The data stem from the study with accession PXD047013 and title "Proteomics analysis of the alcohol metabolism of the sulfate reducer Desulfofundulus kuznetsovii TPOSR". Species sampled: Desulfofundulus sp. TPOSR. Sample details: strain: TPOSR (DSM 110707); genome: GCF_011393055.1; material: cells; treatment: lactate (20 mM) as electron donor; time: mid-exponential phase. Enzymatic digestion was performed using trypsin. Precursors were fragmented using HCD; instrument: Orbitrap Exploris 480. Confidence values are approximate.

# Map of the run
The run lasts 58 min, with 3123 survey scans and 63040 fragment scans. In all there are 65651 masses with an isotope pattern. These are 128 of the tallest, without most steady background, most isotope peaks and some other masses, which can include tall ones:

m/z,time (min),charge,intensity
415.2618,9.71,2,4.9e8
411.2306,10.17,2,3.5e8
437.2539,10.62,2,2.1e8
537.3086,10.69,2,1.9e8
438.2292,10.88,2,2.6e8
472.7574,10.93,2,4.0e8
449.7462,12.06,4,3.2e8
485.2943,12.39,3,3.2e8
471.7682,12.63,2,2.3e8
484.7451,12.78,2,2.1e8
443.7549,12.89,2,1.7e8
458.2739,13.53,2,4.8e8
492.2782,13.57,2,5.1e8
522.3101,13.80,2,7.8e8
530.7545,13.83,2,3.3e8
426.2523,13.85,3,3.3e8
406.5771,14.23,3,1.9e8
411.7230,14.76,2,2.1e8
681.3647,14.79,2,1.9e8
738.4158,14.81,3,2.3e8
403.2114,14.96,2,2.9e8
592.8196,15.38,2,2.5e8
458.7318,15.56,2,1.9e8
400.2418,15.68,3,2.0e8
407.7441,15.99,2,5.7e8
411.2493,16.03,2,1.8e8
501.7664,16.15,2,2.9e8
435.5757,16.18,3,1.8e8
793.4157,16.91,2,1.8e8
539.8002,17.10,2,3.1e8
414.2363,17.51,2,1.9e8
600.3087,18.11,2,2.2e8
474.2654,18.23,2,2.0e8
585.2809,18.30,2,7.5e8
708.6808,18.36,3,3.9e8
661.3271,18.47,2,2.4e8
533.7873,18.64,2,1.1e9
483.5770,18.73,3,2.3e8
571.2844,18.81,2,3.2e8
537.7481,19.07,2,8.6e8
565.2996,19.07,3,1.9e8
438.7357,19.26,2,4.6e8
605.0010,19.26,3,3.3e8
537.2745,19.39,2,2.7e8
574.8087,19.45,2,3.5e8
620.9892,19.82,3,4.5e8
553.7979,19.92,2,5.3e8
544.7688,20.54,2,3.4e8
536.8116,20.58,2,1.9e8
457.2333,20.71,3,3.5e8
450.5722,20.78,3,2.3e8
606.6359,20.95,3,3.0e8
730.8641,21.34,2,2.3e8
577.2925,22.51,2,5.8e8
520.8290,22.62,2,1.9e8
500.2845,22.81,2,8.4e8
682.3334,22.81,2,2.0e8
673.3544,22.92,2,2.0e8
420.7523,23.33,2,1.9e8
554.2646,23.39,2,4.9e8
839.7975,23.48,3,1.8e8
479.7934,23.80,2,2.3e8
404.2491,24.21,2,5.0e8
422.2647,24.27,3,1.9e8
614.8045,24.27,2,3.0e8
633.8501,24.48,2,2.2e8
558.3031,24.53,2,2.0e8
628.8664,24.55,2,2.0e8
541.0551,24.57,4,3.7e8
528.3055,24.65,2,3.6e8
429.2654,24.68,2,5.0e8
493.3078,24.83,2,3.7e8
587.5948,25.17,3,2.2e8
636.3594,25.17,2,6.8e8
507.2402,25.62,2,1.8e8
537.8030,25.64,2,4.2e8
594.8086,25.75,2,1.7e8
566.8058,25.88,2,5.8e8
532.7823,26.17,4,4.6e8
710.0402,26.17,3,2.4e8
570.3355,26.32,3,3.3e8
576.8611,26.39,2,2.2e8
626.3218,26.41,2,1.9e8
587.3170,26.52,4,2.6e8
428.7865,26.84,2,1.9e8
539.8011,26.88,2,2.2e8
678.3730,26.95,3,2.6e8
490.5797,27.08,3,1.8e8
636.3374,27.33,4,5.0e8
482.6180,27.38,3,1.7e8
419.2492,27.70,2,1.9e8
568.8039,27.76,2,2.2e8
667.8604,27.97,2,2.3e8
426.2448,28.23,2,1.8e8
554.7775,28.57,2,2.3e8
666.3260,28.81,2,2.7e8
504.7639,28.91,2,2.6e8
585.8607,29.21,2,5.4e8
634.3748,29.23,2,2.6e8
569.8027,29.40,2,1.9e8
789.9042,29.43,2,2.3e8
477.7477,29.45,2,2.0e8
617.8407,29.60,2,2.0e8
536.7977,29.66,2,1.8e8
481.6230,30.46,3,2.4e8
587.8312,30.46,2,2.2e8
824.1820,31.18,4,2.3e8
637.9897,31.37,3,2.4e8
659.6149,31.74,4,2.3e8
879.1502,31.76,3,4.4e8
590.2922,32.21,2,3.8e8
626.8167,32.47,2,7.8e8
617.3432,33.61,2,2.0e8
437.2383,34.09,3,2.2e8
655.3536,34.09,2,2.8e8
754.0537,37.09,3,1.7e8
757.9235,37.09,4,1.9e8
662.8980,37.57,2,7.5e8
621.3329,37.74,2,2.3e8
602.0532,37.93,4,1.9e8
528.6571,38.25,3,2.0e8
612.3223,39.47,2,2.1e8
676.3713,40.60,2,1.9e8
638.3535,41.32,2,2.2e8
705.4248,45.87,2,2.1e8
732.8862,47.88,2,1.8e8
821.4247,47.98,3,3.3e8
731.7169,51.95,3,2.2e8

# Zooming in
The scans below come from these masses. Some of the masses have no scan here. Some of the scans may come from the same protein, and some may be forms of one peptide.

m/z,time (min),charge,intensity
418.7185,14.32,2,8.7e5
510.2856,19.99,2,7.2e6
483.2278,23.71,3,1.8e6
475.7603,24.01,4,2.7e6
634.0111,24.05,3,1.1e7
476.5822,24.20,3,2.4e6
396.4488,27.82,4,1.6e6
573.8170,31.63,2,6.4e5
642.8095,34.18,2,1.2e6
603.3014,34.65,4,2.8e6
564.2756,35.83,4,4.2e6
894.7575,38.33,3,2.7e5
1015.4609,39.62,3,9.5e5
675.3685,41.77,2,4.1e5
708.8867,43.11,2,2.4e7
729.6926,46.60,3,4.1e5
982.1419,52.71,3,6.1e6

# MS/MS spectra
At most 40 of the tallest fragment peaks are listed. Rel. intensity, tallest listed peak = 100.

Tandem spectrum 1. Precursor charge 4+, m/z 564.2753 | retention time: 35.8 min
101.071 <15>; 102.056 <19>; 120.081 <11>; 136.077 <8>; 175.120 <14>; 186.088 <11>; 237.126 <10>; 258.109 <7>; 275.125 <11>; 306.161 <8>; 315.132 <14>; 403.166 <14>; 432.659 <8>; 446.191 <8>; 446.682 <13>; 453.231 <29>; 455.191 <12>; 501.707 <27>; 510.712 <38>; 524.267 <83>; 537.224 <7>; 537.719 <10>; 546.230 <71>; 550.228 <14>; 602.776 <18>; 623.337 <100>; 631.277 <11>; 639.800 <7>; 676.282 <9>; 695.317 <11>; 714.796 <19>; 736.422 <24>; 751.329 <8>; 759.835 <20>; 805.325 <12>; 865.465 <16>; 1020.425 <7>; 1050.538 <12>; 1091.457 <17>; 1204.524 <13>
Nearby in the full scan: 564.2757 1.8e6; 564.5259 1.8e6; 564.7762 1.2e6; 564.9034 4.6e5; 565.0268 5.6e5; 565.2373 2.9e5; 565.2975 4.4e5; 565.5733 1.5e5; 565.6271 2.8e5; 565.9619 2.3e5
Peak assignments: 101.071 -> imm. Q; 102.056 -> imm. E; 120.081 -> imm. F; 175.120 -> y1; 186.088 -> int GQ; 258.109 -> int QE; 275.125 -> b2; 306.161 -> y2; 315.132 -> int GQE; 403.166 -> b7^2+; 446.682 -> b8^2+; 453.231 -> y3; 501.707 -> b9-H2O^2+; 510.712 -> b9^2+; 524.267 -> y4; 537.224 -> b10-H2O^2+; 537.719 -> b10-NH3^2+; 546.230 -> b10^2+; 602.776 -> b11^2+; 623.337 -> y5; 631.277 -> b12^2+; 676.282 -> b6; 695.317 -> b13^2+; 736.422 -> y6; 751.329 -> b14-NH3^2+; 759.835 -> b14^2+; 805.325 -> b7; 865.465 -> y7; 1020.425 -> b9; 1050.538 -> y9; 1091.457 -> b10
Peptide call: HHGQSEESQALGQEIVAFMR
Probability correct: 0.50
Also possible: HHGQSEESQAIGQEIVAFMR - 0.50
The sequence fits with Ile and with Leu.
From: Ribonucleoside-triphosphate reductase class III catalytic subunit (SAMN02745219_00654, A0A1M6CET6, Desulfofundulus thermosubterraneus)

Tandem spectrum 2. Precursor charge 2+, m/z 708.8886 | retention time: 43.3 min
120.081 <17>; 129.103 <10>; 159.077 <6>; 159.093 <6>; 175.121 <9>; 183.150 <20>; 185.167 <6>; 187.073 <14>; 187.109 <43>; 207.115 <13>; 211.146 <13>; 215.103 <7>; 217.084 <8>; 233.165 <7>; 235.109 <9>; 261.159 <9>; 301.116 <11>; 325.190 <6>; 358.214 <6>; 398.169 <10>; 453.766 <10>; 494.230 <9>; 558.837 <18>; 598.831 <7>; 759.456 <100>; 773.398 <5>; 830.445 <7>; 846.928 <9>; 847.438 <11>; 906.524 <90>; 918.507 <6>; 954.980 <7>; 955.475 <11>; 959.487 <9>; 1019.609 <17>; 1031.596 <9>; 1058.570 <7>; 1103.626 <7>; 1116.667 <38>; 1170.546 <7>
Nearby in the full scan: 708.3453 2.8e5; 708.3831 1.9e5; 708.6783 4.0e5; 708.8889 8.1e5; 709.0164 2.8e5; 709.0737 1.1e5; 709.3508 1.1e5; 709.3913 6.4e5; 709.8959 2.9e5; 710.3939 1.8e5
Peak assignments: 120.081 -> imm. F; 159.077 -> a2; 175.121 -> y1; 183.150 -> int PI-CO; 187.073 -> b2; 211.146 -> int PI; 301.116 -> b3; 325.190 -> int NPI; 358.214 -> int PIF; 398.169 -> b4; 453.766 -> y7^2+; 494.230 -> b5-NH3; 558.837 -> y9^2+; 759.456 -> y6; 906.524 -> y7; 1019.609 -> y8; 1116.667 -> y9
Peptide call: GENPIFPNIIFR
Probability correct: 0.99
From: Ribonucleoside-triphosphate reductase class III catalytic subunit (SAMN02745219_00654, A0A1M6CET6, Desulfofundulus thermosubterraneus)

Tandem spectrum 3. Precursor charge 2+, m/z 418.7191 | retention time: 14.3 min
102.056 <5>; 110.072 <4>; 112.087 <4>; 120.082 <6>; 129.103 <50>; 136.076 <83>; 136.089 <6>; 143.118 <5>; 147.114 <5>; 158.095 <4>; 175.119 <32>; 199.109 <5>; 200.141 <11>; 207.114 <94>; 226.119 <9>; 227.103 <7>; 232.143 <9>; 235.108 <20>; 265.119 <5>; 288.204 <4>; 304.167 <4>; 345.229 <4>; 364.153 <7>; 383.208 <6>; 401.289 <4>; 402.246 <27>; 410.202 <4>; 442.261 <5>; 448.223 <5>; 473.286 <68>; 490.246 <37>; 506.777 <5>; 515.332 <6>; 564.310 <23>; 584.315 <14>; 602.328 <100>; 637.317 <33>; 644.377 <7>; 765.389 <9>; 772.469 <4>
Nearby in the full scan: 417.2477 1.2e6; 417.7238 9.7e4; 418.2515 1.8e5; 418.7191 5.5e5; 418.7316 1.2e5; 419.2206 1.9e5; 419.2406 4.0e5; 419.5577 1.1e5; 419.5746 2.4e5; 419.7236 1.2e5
Peak assignments: 102.056 -> imm. E; 112.087 -> imm. R-NH3; 136.076 -> imm. Y; 158.095 -> y1-NH3; 175.119 -> y1; 207.114 -> a2; 232.143 -> y2; 235.108 -> b2; 345.229 -> y3; 364.153 -> b3; 402.246 -> y4; 410.202 -> p-NH3^2+; 473.286 -> y5; 584.315 -> y6-H2O; 602.328 -> y6; 765.389 -> y7
Peptide call: AYEAGLGR
Probability correct: 0.99
From: Ribonucleoside-triphosphate reductase class III catalytic subunit (SAMN02745219_00654, A0A1M6CET6, Desulfofundulus thermosubterraneus)

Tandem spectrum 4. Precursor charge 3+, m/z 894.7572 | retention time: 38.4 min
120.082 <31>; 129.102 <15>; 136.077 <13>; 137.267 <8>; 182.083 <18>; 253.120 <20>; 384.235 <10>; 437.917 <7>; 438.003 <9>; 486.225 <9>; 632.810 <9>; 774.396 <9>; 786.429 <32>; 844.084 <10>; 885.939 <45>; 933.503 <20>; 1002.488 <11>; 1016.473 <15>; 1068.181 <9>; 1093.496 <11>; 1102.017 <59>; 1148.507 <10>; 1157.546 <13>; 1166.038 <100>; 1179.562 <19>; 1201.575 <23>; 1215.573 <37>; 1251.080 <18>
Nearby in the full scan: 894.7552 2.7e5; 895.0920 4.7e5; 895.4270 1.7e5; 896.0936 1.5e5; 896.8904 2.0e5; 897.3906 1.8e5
Peak assignments: 120.082 -> imm. F; 136.077 -> imm. Y; 182.083 -> y1; 253.120 -> y2; 384.235 -> b3; 786.429 -> b7; 885.939 -> b15^2+; 933.503 -> b8; 1093.496 -> b19-NH3^2+; 1102.017 -> b19^2+; 1166.038 -> b20^2+; 1179.562 -> b10; 1215.573 -> b21^2+; 1251.080 -> b22^2+
Peptide call: RLNPSFAFMDSSFNRPYGDQVAY
Probability correct: 0.90
From: Ribonucleoside-triphosphate reductase class III catalytic subunit (SAMN02745219_00654, A0A1M6CET6, Desulfofundulus thermosubterraneus)

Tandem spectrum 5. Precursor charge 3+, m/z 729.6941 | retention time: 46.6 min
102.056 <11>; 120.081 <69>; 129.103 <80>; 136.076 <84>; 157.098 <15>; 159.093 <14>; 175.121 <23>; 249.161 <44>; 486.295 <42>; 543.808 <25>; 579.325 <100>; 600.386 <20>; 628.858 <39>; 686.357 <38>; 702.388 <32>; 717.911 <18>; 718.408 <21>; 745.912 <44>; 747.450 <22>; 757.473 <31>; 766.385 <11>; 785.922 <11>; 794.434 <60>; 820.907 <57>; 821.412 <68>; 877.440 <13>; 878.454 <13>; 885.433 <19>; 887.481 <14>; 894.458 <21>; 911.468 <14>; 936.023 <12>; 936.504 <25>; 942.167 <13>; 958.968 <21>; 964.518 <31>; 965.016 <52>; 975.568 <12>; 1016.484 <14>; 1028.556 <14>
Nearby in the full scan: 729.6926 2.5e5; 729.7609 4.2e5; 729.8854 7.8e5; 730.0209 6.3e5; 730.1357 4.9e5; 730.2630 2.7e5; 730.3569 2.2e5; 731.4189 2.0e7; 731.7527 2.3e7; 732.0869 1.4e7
Peak assignments: 102.056 -> imm. E; 120.081 -> imm. F; 129.103 -> a2; 136.076 -> imm. Y; 157.098 -> b2; 175.121 -> y1; 600.386 -> y5; 686.357 -> y11^2+; 747.450 -> y6; 820.907 -> y14^2+; 821.412 -> y14^2+ isotope; 885.433 -> y15^2+; 958.968 -> y16^2+
Peptide call: GVNFEPGDPNYDLFQLAIR plus a sodium ion in place of a proton (+21.982 Da), site not determined
Probability correct: 0.40
From: Ribonucleoside-triphosphate reductase class III catalytic subunit (SAMN02745219_00654, A0A1M6CET6, Desulfofundulus thermosubterraneus), if the peptide is right

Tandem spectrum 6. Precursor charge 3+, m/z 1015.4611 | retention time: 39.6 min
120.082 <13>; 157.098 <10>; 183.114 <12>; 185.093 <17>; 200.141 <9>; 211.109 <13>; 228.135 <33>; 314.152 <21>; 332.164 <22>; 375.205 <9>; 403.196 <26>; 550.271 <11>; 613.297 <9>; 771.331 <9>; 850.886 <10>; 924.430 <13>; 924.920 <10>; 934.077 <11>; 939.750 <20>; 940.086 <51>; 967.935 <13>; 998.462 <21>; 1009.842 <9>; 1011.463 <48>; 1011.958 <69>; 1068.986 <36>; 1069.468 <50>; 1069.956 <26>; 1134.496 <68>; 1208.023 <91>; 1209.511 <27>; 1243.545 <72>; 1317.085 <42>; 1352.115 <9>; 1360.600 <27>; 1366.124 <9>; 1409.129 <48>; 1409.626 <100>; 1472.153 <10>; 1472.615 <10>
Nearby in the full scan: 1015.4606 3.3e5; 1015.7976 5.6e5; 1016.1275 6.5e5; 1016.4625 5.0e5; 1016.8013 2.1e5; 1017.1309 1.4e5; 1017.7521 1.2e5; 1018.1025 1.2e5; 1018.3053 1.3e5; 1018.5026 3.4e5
Peak assignments: 120.082 -> imm. F; 157.098 -> int PS-CO; 185.093 -> int PS; 200.141 -> a2; 211.109 -> b2-NH3; 228.135 -> b2; 314.152 -> int PSF-H2O; 332.164 -> int PSF; 550.271 -> int PSFAF; 613.297 -> b6-NH3; 771.331 -> y6; 850.886 -> y14^2+; 924.430 -> y15^2+; 939.750 -> y24^3+; 940.086 -> y24^3+ isotope; 967.935 -> y16^2+; 998.462 -> y8; 1011.463 -> y17^2+; 1011.958 -> y17^2+ isotope; 1068.986 -> y18^2+; 1134.496 -> y19^2+; 1208.023 -> y20^2+; 1243.545 -> y21^2+; 1317.085 -> y22^2+; 1360.600 -> y23^2+; 1409.129 -> y24^2+; 1409.626 -> y24^2+ isotope
Peptide call: LNPSFAFMDSSFNRPYGDQVAYMGC(pam)R
Probability correct: 0.99
From: Ribonucleoside-triphosphate reductase class III catalytic subunit (SAMN02745219_00654, A0A1M6CET6, Desulfofundulus thermosubterraneus)

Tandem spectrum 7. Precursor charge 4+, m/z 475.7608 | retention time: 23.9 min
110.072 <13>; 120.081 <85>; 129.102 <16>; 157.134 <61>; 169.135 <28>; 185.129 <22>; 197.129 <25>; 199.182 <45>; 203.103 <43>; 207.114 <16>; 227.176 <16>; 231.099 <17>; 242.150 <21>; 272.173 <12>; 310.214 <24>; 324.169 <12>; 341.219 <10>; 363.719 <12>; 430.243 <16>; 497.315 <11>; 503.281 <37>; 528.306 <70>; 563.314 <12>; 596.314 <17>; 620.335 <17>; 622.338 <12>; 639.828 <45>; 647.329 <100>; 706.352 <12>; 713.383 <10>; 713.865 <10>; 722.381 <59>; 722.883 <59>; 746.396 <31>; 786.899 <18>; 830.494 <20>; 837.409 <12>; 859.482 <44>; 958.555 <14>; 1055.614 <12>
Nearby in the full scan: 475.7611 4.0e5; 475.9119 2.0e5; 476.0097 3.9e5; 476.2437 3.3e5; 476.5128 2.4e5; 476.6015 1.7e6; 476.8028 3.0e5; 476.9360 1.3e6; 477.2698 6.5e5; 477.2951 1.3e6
Peak assignments: 110.072 -> imm. H; 120.081 -> imm. F; 129.102 -> y1-H2O; 199.182 -> a2; 227.176 -> b2; 310.214 -> b3-H2O; 341.219 -> y3; 563.314 -> y10^2+; 596.314 -> y16^3+; 620.335 -> y11^2+; 713.865 -> y13-NH3^2+; 722.381 -> y13^2+; 722.883 -> y13^2+ isotope; 786.899 -> y14^2+; 830.494 -> y7
Peptide call: LLTEGFNTGHGYIRPPK
Probability correct: 0.99
From: Ribonucleoside-triphosphate reductase class III catalytic subunit (SAMN02745219_00654, A0A1M6CET6, Desulfofundulus thermosubterraneus)
Likely also present: ALGMPVLVPEHHK (3+, m/z 476.60): 185.129 -> b2; 242.150 -> b3; 647.329 -> y5; 746.396 -> y6; 859.482 -> y7; 958.555 -> y8

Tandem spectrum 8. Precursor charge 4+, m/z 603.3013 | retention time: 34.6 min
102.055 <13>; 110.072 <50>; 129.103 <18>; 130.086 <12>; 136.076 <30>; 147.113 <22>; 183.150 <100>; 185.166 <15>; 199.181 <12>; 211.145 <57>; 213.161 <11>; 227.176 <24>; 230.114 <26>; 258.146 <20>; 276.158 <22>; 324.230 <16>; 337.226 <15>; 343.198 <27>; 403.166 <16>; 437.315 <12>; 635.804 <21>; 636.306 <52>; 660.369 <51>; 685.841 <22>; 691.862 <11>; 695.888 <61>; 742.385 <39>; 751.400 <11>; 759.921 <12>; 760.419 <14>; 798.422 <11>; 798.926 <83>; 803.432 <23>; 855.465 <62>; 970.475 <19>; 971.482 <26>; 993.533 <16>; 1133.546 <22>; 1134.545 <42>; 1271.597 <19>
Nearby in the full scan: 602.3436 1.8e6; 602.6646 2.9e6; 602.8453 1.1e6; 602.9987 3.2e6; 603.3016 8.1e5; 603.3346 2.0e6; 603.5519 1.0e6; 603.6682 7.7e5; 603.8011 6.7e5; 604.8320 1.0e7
Peak assignments: 102.055 -> imm. E; 110.072 -> imm. H; 403.166 -> b7^2+; 660.369 -> y11^2+; 695.888 -> y12^2+; 751.400 -> y13-NH3^2+; 759.921 -> y13^2+; 760.419 -> y13^2+ isotope; 803.432 -> y14^2+
Peptide call: HHGQSEESQALGQEIVAFMRR
Probability correct: 0.30
Also possible: HHGQSEESQAIGQEIVAFMRR - 0.30
The sequence fits with Ile and with Leu.
From: Ribonucleoside-triphosphate reductase class III catalytic subunit (SAMN02745219_00654, A0A1M6CET6, Desulfofundulus thermosubterraneus), if the peptide is right

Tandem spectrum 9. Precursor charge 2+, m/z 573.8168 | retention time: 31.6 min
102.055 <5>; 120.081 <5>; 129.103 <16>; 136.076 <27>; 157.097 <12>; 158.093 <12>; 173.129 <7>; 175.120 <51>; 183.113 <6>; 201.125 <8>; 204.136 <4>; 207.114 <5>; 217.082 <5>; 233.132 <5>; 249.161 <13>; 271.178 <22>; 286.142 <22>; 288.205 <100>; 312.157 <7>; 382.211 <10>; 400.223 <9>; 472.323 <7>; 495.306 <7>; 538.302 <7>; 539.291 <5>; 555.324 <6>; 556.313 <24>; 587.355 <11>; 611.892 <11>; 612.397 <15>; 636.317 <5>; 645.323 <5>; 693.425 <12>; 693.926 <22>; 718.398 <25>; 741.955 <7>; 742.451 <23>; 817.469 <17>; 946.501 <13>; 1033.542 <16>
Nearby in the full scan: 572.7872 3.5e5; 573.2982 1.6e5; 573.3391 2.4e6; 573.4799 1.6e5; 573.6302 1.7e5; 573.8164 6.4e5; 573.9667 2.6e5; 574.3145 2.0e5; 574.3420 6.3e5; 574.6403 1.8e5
Peak assignments: 102.055 -> imm. E; 158.093 -> y1-NH3; 173.129 -> a2; 175.120 -> y1; 183.113 -> b2-H2O; 201.125 -> b2; 217.082 -> int SE; 271.178 -> y2-NH3; 288.205 -> y2; 312.157 -> b3-H2O; 472.323 -> y4; 587.355 -> y5; 718.398 -> y6; 817.469 -> y7; 946.501 -> y8; 1033.542 -> y9
Peptide call: LSEVMDLAIR
Probability correct: 0.99
From: Ribonucleoside-triphosphate reductase class III catalytic subunit (SAMN02745219_00654, A0A1M6CET6, Desulfofundulus thermosubterraneus)

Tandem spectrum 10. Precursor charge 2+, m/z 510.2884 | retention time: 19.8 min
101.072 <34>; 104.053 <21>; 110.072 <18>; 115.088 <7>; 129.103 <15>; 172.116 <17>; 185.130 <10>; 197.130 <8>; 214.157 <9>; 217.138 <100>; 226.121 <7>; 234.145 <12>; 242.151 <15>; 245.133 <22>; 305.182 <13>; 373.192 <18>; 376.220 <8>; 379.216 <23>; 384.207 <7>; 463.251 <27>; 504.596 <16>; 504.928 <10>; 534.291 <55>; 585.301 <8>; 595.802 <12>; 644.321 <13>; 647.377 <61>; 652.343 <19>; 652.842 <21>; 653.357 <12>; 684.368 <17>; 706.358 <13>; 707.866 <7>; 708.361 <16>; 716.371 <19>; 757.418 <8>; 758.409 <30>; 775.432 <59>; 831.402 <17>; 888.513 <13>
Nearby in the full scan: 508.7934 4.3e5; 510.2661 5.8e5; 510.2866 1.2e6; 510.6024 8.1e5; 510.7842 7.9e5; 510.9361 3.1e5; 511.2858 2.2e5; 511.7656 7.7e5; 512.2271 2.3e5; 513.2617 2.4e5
Peak assignments: 101.072 -> imm. Q; 104.053 -> imm. M; 129.103 -> y1-H2O; 185.130 -> int IA; 214.157 -> int LQ-CO; 217.138 -> a2; 234.145 -> y2; 242.151 -> int LQ; 245.133 -> b2; 305.182 -> y3; 373.192 -> b3; 376.220 -> y4; 379.216 -> y8-H2O^2+; 463.251 -> y5; 534.291 -> y6; 647.377 -> y7; 757.418 -> y8-H2O; 758.409 -> y8-NH3; 775.432 -> y8; 888.513 -> y9
Peptide call: MLQIASAASK
Probability correct: 0.90
From: Ribonucleoside-triphosphate reductase class III catalytic subunit (SAMN02745219_00654, A0A1M6CET6, Desulfofundulus thermosubterraneus)

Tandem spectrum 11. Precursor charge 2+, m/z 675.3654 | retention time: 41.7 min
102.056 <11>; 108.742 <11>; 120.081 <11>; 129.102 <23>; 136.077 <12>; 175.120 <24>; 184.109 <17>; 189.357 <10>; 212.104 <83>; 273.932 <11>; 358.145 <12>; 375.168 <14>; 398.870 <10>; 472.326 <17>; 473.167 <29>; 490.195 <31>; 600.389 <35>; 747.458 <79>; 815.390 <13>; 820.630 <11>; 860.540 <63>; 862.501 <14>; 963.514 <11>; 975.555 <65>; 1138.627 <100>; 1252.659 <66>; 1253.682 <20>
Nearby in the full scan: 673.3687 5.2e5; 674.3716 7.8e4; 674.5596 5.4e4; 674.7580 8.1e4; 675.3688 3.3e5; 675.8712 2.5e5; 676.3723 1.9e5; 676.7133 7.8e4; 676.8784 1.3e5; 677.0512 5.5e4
Peak assignments: 120.081 -> imm. F; 136.077 -> imm. Y; 175.120 -> y1; 184.109 -> a2; 212.104 -> b2; 358.145 -> b3-NH3; 375.168 -> b3; 472.326 -> y4; 473.167 -> b4-NH3; 490.195 -> b4; 600.389 -> y5; 747.458 -> y6; 860.540 -> y7; 975.555 -> y8; 1138.627 -> y9
Peptide call: PNYDLFQLAIR
Probability correct: 0.99
From: Ribonucleoside-triphosphate reductase class III catalytic subunit (SAMN02745219_00654, A0A1M6CET6, Desulfofundulus thermosubterraneus)

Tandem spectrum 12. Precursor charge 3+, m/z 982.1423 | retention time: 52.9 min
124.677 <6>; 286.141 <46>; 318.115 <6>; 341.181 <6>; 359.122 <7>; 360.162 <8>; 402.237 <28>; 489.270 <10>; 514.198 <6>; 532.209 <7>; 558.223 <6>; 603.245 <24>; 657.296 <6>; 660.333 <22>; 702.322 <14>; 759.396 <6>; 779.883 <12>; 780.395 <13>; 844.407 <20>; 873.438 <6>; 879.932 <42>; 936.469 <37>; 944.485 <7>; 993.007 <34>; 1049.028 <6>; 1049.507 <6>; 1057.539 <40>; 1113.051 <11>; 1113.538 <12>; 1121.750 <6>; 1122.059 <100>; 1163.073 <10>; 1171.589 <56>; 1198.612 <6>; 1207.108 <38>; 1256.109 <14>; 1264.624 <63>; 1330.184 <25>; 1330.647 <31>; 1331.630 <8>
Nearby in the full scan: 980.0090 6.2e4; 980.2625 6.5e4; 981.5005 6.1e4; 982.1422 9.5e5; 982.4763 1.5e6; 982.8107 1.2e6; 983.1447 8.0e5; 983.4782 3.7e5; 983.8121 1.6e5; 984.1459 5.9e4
Peak assignments: 286.141 -> b3; 318.115 -> int MDA; 360.162 -> int DLM; 402.237 -> y4; 489.270 -> y5; 514.198 -> b5-H2O; 532.209 -> b5; 603.245 -> b6; 660.333 -> y7; 702.322 -> b7; 759.396 -> y8; 779.883 -> y15^2+; 844.407 -> y16^2+; 873.438 -> y9; 879.932 -> y17^2+; 936.469 -> y18^2+; 944.485 -> y10; 993.007 -> y19^2+; 1049.028 -> y20-NH3^2+; 1057.539 -> y20^2+; 1113.051 -> y21-H2O^2+; 1113.538 -> y21-NH3^2+; 1122.059 -> y21^2+; 1163.073 -> y22-NH3^2+; 1171.589 -> y22^2+; 1198.612 -> y23-NH3^2+; 1207.108 -> y23^2+; 1256.109 -> y24-NH3^2+; 1264.624 -> y24^2+
Peptide call: GDLMDAVEEILAETNRENANVGNSPSAK
Probability correct: 0.99
From: Ribonucleoside-triphosphate reductase class III catalytic subunit (SAMN02745219_00654, A0A1M6CET6, Desulfofundulus thermosubterraneus)

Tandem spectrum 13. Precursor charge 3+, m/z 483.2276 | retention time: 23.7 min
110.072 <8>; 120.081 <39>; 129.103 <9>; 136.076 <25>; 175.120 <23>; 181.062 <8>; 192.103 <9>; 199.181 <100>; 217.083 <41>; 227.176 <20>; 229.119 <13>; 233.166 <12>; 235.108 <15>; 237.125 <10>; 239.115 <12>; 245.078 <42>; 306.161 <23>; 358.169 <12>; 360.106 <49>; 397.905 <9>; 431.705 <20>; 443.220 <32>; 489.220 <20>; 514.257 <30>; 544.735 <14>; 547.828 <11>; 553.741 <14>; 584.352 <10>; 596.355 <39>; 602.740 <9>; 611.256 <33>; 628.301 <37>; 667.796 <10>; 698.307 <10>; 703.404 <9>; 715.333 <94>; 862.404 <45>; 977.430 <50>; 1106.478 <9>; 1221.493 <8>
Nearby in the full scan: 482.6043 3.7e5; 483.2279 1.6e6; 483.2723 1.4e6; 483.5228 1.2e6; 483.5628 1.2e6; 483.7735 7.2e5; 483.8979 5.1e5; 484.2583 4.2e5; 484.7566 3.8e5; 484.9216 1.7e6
Peak assignments: 110.072 -> imm. H; 120.081 -> imm. F; 175.120 -> y1; 199.181 -> a2; 217.083 -> int DE-CO; 227.176 -> b2; 229.119 -> int LD; 235.108 -> int FS; 245.078 -> int DE; 306.161 -> y2; 358.169 -> y6^2+; 360.106 -> int DED; 431.705 -> y7^2+; 443.220 -> y3; 489.220 -> y8^2+; 514.257 -> y4; 544.735 -> y9-H2O^2+; 553.741 -> y9^2+; 602.740 -> y10-NH3^2+; 611.256 -> y10^2+; 628.301 -> y5; 667.796 -> y11^2+; 698.307 -> y6-NH3; 715.333 -> y6; 862.404 -> y7; 977.430 -> y8; 1106.478 -> y9; 1221.493 -> y10
Peptide call: LLDEDFSNAHMR
Probability correct: 0.99
From: Ribonucleoside-triphosphate reductase class III catalytic subunit (SAMN02745219_00654, A0A1M6CET6, Desulfofundulus thermosubterraneus)

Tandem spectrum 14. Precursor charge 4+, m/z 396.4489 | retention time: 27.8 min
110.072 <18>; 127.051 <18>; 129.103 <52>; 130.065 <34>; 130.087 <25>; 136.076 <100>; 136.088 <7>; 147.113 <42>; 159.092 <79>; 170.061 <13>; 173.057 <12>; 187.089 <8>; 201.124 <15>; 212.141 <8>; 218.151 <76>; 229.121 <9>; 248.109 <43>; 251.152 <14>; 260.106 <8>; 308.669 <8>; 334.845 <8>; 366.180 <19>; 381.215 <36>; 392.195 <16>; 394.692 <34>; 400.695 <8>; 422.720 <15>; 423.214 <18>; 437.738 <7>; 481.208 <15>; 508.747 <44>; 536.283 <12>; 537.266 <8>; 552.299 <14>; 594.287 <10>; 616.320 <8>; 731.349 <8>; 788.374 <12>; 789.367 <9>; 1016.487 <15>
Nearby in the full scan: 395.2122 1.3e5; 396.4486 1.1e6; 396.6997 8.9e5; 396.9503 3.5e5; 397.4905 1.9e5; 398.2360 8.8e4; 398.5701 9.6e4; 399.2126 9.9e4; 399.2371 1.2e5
Peak assignments: 110.072 -> imm. H; 129.103 -> y1-H2O; 130.087 -> y1-NH3; 136.076 -> imm. Y; 147.113 -> y1; 159.092 -> imm. W; 173.057 -> b2; 201.124 -> y2-NH3; 218.151 -> y2; 229.121 -> int DI; 251.152 -> int IH; 366.180 -> int DIH; 381.215 -> y3; 392.195 -> p-NH3^4+; 394.692 -> b7^2+; 481.208 -> int HDLD; 508.747 -> b9^2+; 536.283 -> b5; 788.374 -> b7; 1016.487 -> b9
Peptide call: GDIHIHDLDWYAK
Probability correct: 0.99
From: Ribonucleoside-triphosphate reductase class III catalytic subunit (SAMN02745219_00654, A0A1M6CET6, Desulfofundulus thermosubterraneus)

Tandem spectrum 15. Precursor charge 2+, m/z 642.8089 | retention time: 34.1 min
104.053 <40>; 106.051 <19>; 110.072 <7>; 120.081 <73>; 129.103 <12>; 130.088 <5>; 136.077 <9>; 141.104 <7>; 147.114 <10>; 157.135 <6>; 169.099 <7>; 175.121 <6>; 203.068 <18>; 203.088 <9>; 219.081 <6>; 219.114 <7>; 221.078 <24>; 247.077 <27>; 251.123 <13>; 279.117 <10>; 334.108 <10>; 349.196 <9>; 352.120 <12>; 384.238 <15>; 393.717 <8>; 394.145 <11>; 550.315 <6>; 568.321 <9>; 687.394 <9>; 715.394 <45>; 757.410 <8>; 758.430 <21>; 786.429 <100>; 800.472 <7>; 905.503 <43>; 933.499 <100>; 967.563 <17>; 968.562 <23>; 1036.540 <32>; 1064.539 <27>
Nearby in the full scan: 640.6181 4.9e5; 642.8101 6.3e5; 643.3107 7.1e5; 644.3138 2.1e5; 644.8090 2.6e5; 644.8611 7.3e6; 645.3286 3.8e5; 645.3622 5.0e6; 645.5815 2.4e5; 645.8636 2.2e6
Relative to scan 4, the neutral mass is about 1397.65 Da lighter. Recurring here: that scan's b3, b7 and b8.
Peak assignments: 104.053 -> imm. M; 106.051 -> y1; 120.081 -> imm. F; 203.068 -> y2-H2O; 219.081 -> int MD-CO; 219.114 -> int FA; 221.078 -> y2; 247.077 -> int MD; 251.123 -> int FM-CO; 279.117 -> int FM; 334.108 -> y3-H2O; 349.196 -> b6-H2O^2+; 352.120 -> y3; 384.238 -> b3; 393.717 -> b7^2+; 394.145 -> int FMD; 550.315 -> b5-H2O; 568.321 -> b5; 687.394 -> a6; 715.394 -> b6; 758.430 -> a7; 786.429 -> b7; 905.503 -> a8; 933.499 -> b8; 1036.540 -> a9; 1064.539 -> b9
Peptide call: RLNPSFAFMDS
Probability correct: 0.99
From: Ribonucleoside-triphosphate reductase class III catalytic subunit (SAMN02745219_00654, A0A1M6CET6, Desulfofundulus thermosubterraneus)

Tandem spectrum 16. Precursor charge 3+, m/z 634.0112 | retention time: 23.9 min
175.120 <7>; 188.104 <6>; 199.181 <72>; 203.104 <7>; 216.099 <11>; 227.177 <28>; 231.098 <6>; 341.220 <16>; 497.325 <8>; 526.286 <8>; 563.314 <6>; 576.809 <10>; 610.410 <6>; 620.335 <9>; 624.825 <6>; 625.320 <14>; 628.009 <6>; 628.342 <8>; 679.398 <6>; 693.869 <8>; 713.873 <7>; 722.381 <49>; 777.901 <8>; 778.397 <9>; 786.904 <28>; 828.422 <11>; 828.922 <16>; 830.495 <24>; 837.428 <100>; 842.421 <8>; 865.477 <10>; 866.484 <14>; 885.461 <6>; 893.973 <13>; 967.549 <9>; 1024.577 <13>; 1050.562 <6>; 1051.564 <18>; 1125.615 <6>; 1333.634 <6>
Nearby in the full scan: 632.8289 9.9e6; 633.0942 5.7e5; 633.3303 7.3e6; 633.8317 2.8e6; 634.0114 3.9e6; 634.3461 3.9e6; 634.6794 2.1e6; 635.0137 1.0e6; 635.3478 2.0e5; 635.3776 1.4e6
Same neutral mass as scan 7, at another charge and at about the same time. The peaks in common include scan 7's b2, y3, y7, y10^2+, y11^2+, y13^2+ and y14^2+.
Peak assignments: 188.104 -> int NT-CO; 199.181 -> a2; 203.104 -> int TE-CO; 216.099 -> int NT; 227.177 -> b2; 231.098 -> int TE; 341.220 -> y3; 497.325 -> y4; 563.314 -> y10^2+; 610.410 -> y5; 620.335 -> y11^2+; 628.009 -> p-H2O^3+; 628.342 -> p-NH3^3+; 693.869 -> y12^2+; 713.873 -> y13-NH3^2+; 722.381 -> y13^2+; 777.901 -> y14-H2O^2+; 778.397 -> y14-NH3^2+; 786.904 -> y14^2+; 828.422 -> y15-H2O^2+; 828.922 -> b15^2+; 830.495 -> y7; 837.428 -> y15^2+; 885.461 -> y16-NH3^2+; 893.973 -> y16^2+; 967.549 -> y8; 1024.577 -> y9; 1125.615 -> y10
Peptide call: LLTEGFNTGHGYIRPPK
Probability correct: 0.99
From: Ribonucleoside-triphosphate reductase class III catalytic subunit (SAMN02745219_00654, A0A1M6CET6, Desulfofundulus thermosubterraneus)

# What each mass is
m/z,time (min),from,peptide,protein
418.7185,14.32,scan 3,AYEAGLGR,Ribonucleoside-triphosphate reductase class III catalytic subunit (A0A1M6CET6)
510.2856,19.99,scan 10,MLQIASAASK,Ribonucleoside-triphosphate reductase class III catalytic subunit (A0A1M6CET6)
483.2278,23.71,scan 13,LLDEDFSNAHMR,Ribonucleoside-triphosphate reductase class III catalytic subunit (A0A1M6CET6)
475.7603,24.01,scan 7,LLTEGFNTGHGYIRPPK,Ribonucleoside-triphosphate reductase class III catalytic subunit (A0A1M6CET6)
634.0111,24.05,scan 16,LLTEGFNTGHGYIRPPK,Ribonucleoside-triphosphate reductase class III catalytic subunit (A0A1M6CET6)
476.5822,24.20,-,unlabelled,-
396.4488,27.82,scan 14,GDIHIHDLDWYAK,Ribonucleoside-triphosphate reductase class III catalytic subunit (A0A1M6CET6)
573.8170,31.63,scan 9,LSEVMDLAIR,Ribonucleoside-triphosphate reductase class III catalytic subunit (A0A1M6CET6)
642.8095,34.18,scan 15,RLNPSFAFMDS,Ribonucleoside-triphosphate reductase class III catalytic subunit (A0A1M6CET6)
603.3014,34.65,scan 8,HHGQSEESQALGQEIVAFMRR (only a guess),"Ribonucleoside-triphosphate reductase class III catalytic subunit (A0A1M6CET6), if the peptide is right"
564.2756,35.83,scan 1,HHGQSEESQALGQEIVAFMR (I or L uncertain),Ribonucleoside-triphosphate reductase class III catalytic subunit (A0A1M6CET6)
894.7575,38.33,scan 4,RLNPSFAFMDSSFNRPYGDQVAY,Ribonucleoside-triphosphate reductase class III catalytic subunit (A0A1M6CET6)
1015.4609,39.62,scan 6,LNPSFAFMDSSFNRPYGDQVAYMGC(pam)R,Ribonucleoside-triphosphate reductase class III catalytic subunit (A0A1M6CET6)
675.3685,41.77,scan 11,PNYDLFQLAIR,Ribonucleoside-triphosphate reductase class III catalytic subunit (A0A1M6CET6)
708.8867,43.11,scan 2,GENPIFPNIIFR,Ribonucleoside-triphosphate reductase class III catalytic subunit (A0A1M6CET6)
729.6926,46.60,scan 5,GVNFEPGDPNYDLFQLAIR + a sodium ion in place of a proton (+21.982 Da) (site open) (only a guess),"Ribonucleoside-triphosphate reductase class III catalytic subunit (A0A1M6CET6), if the peptide is right"
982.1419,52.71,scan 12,GDLMDAVEEILAETNRENANVGNSPSAK,Ribonucleoside-triphosphate reductase class III catalytic subunit (A0A1M6CET6)

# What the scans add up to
- Scans 1, 2, 3, 4, 6, 7, 9, 10, 11, 12, 13, 14, 15 and 16: 13 peptides of Ribonucleoside-triphosphate reductase class III catalytic subunit (SAMN02745219_00654, A0A1M6CET6, Desulfofundulus thermosubterraneus). These scans cover residues 99-136, 143-167, 179-195, 287-306, 318-328, 333-359, 403-412 and 477-496 of its 672 residues. Scans 5 and 8 may belong here too.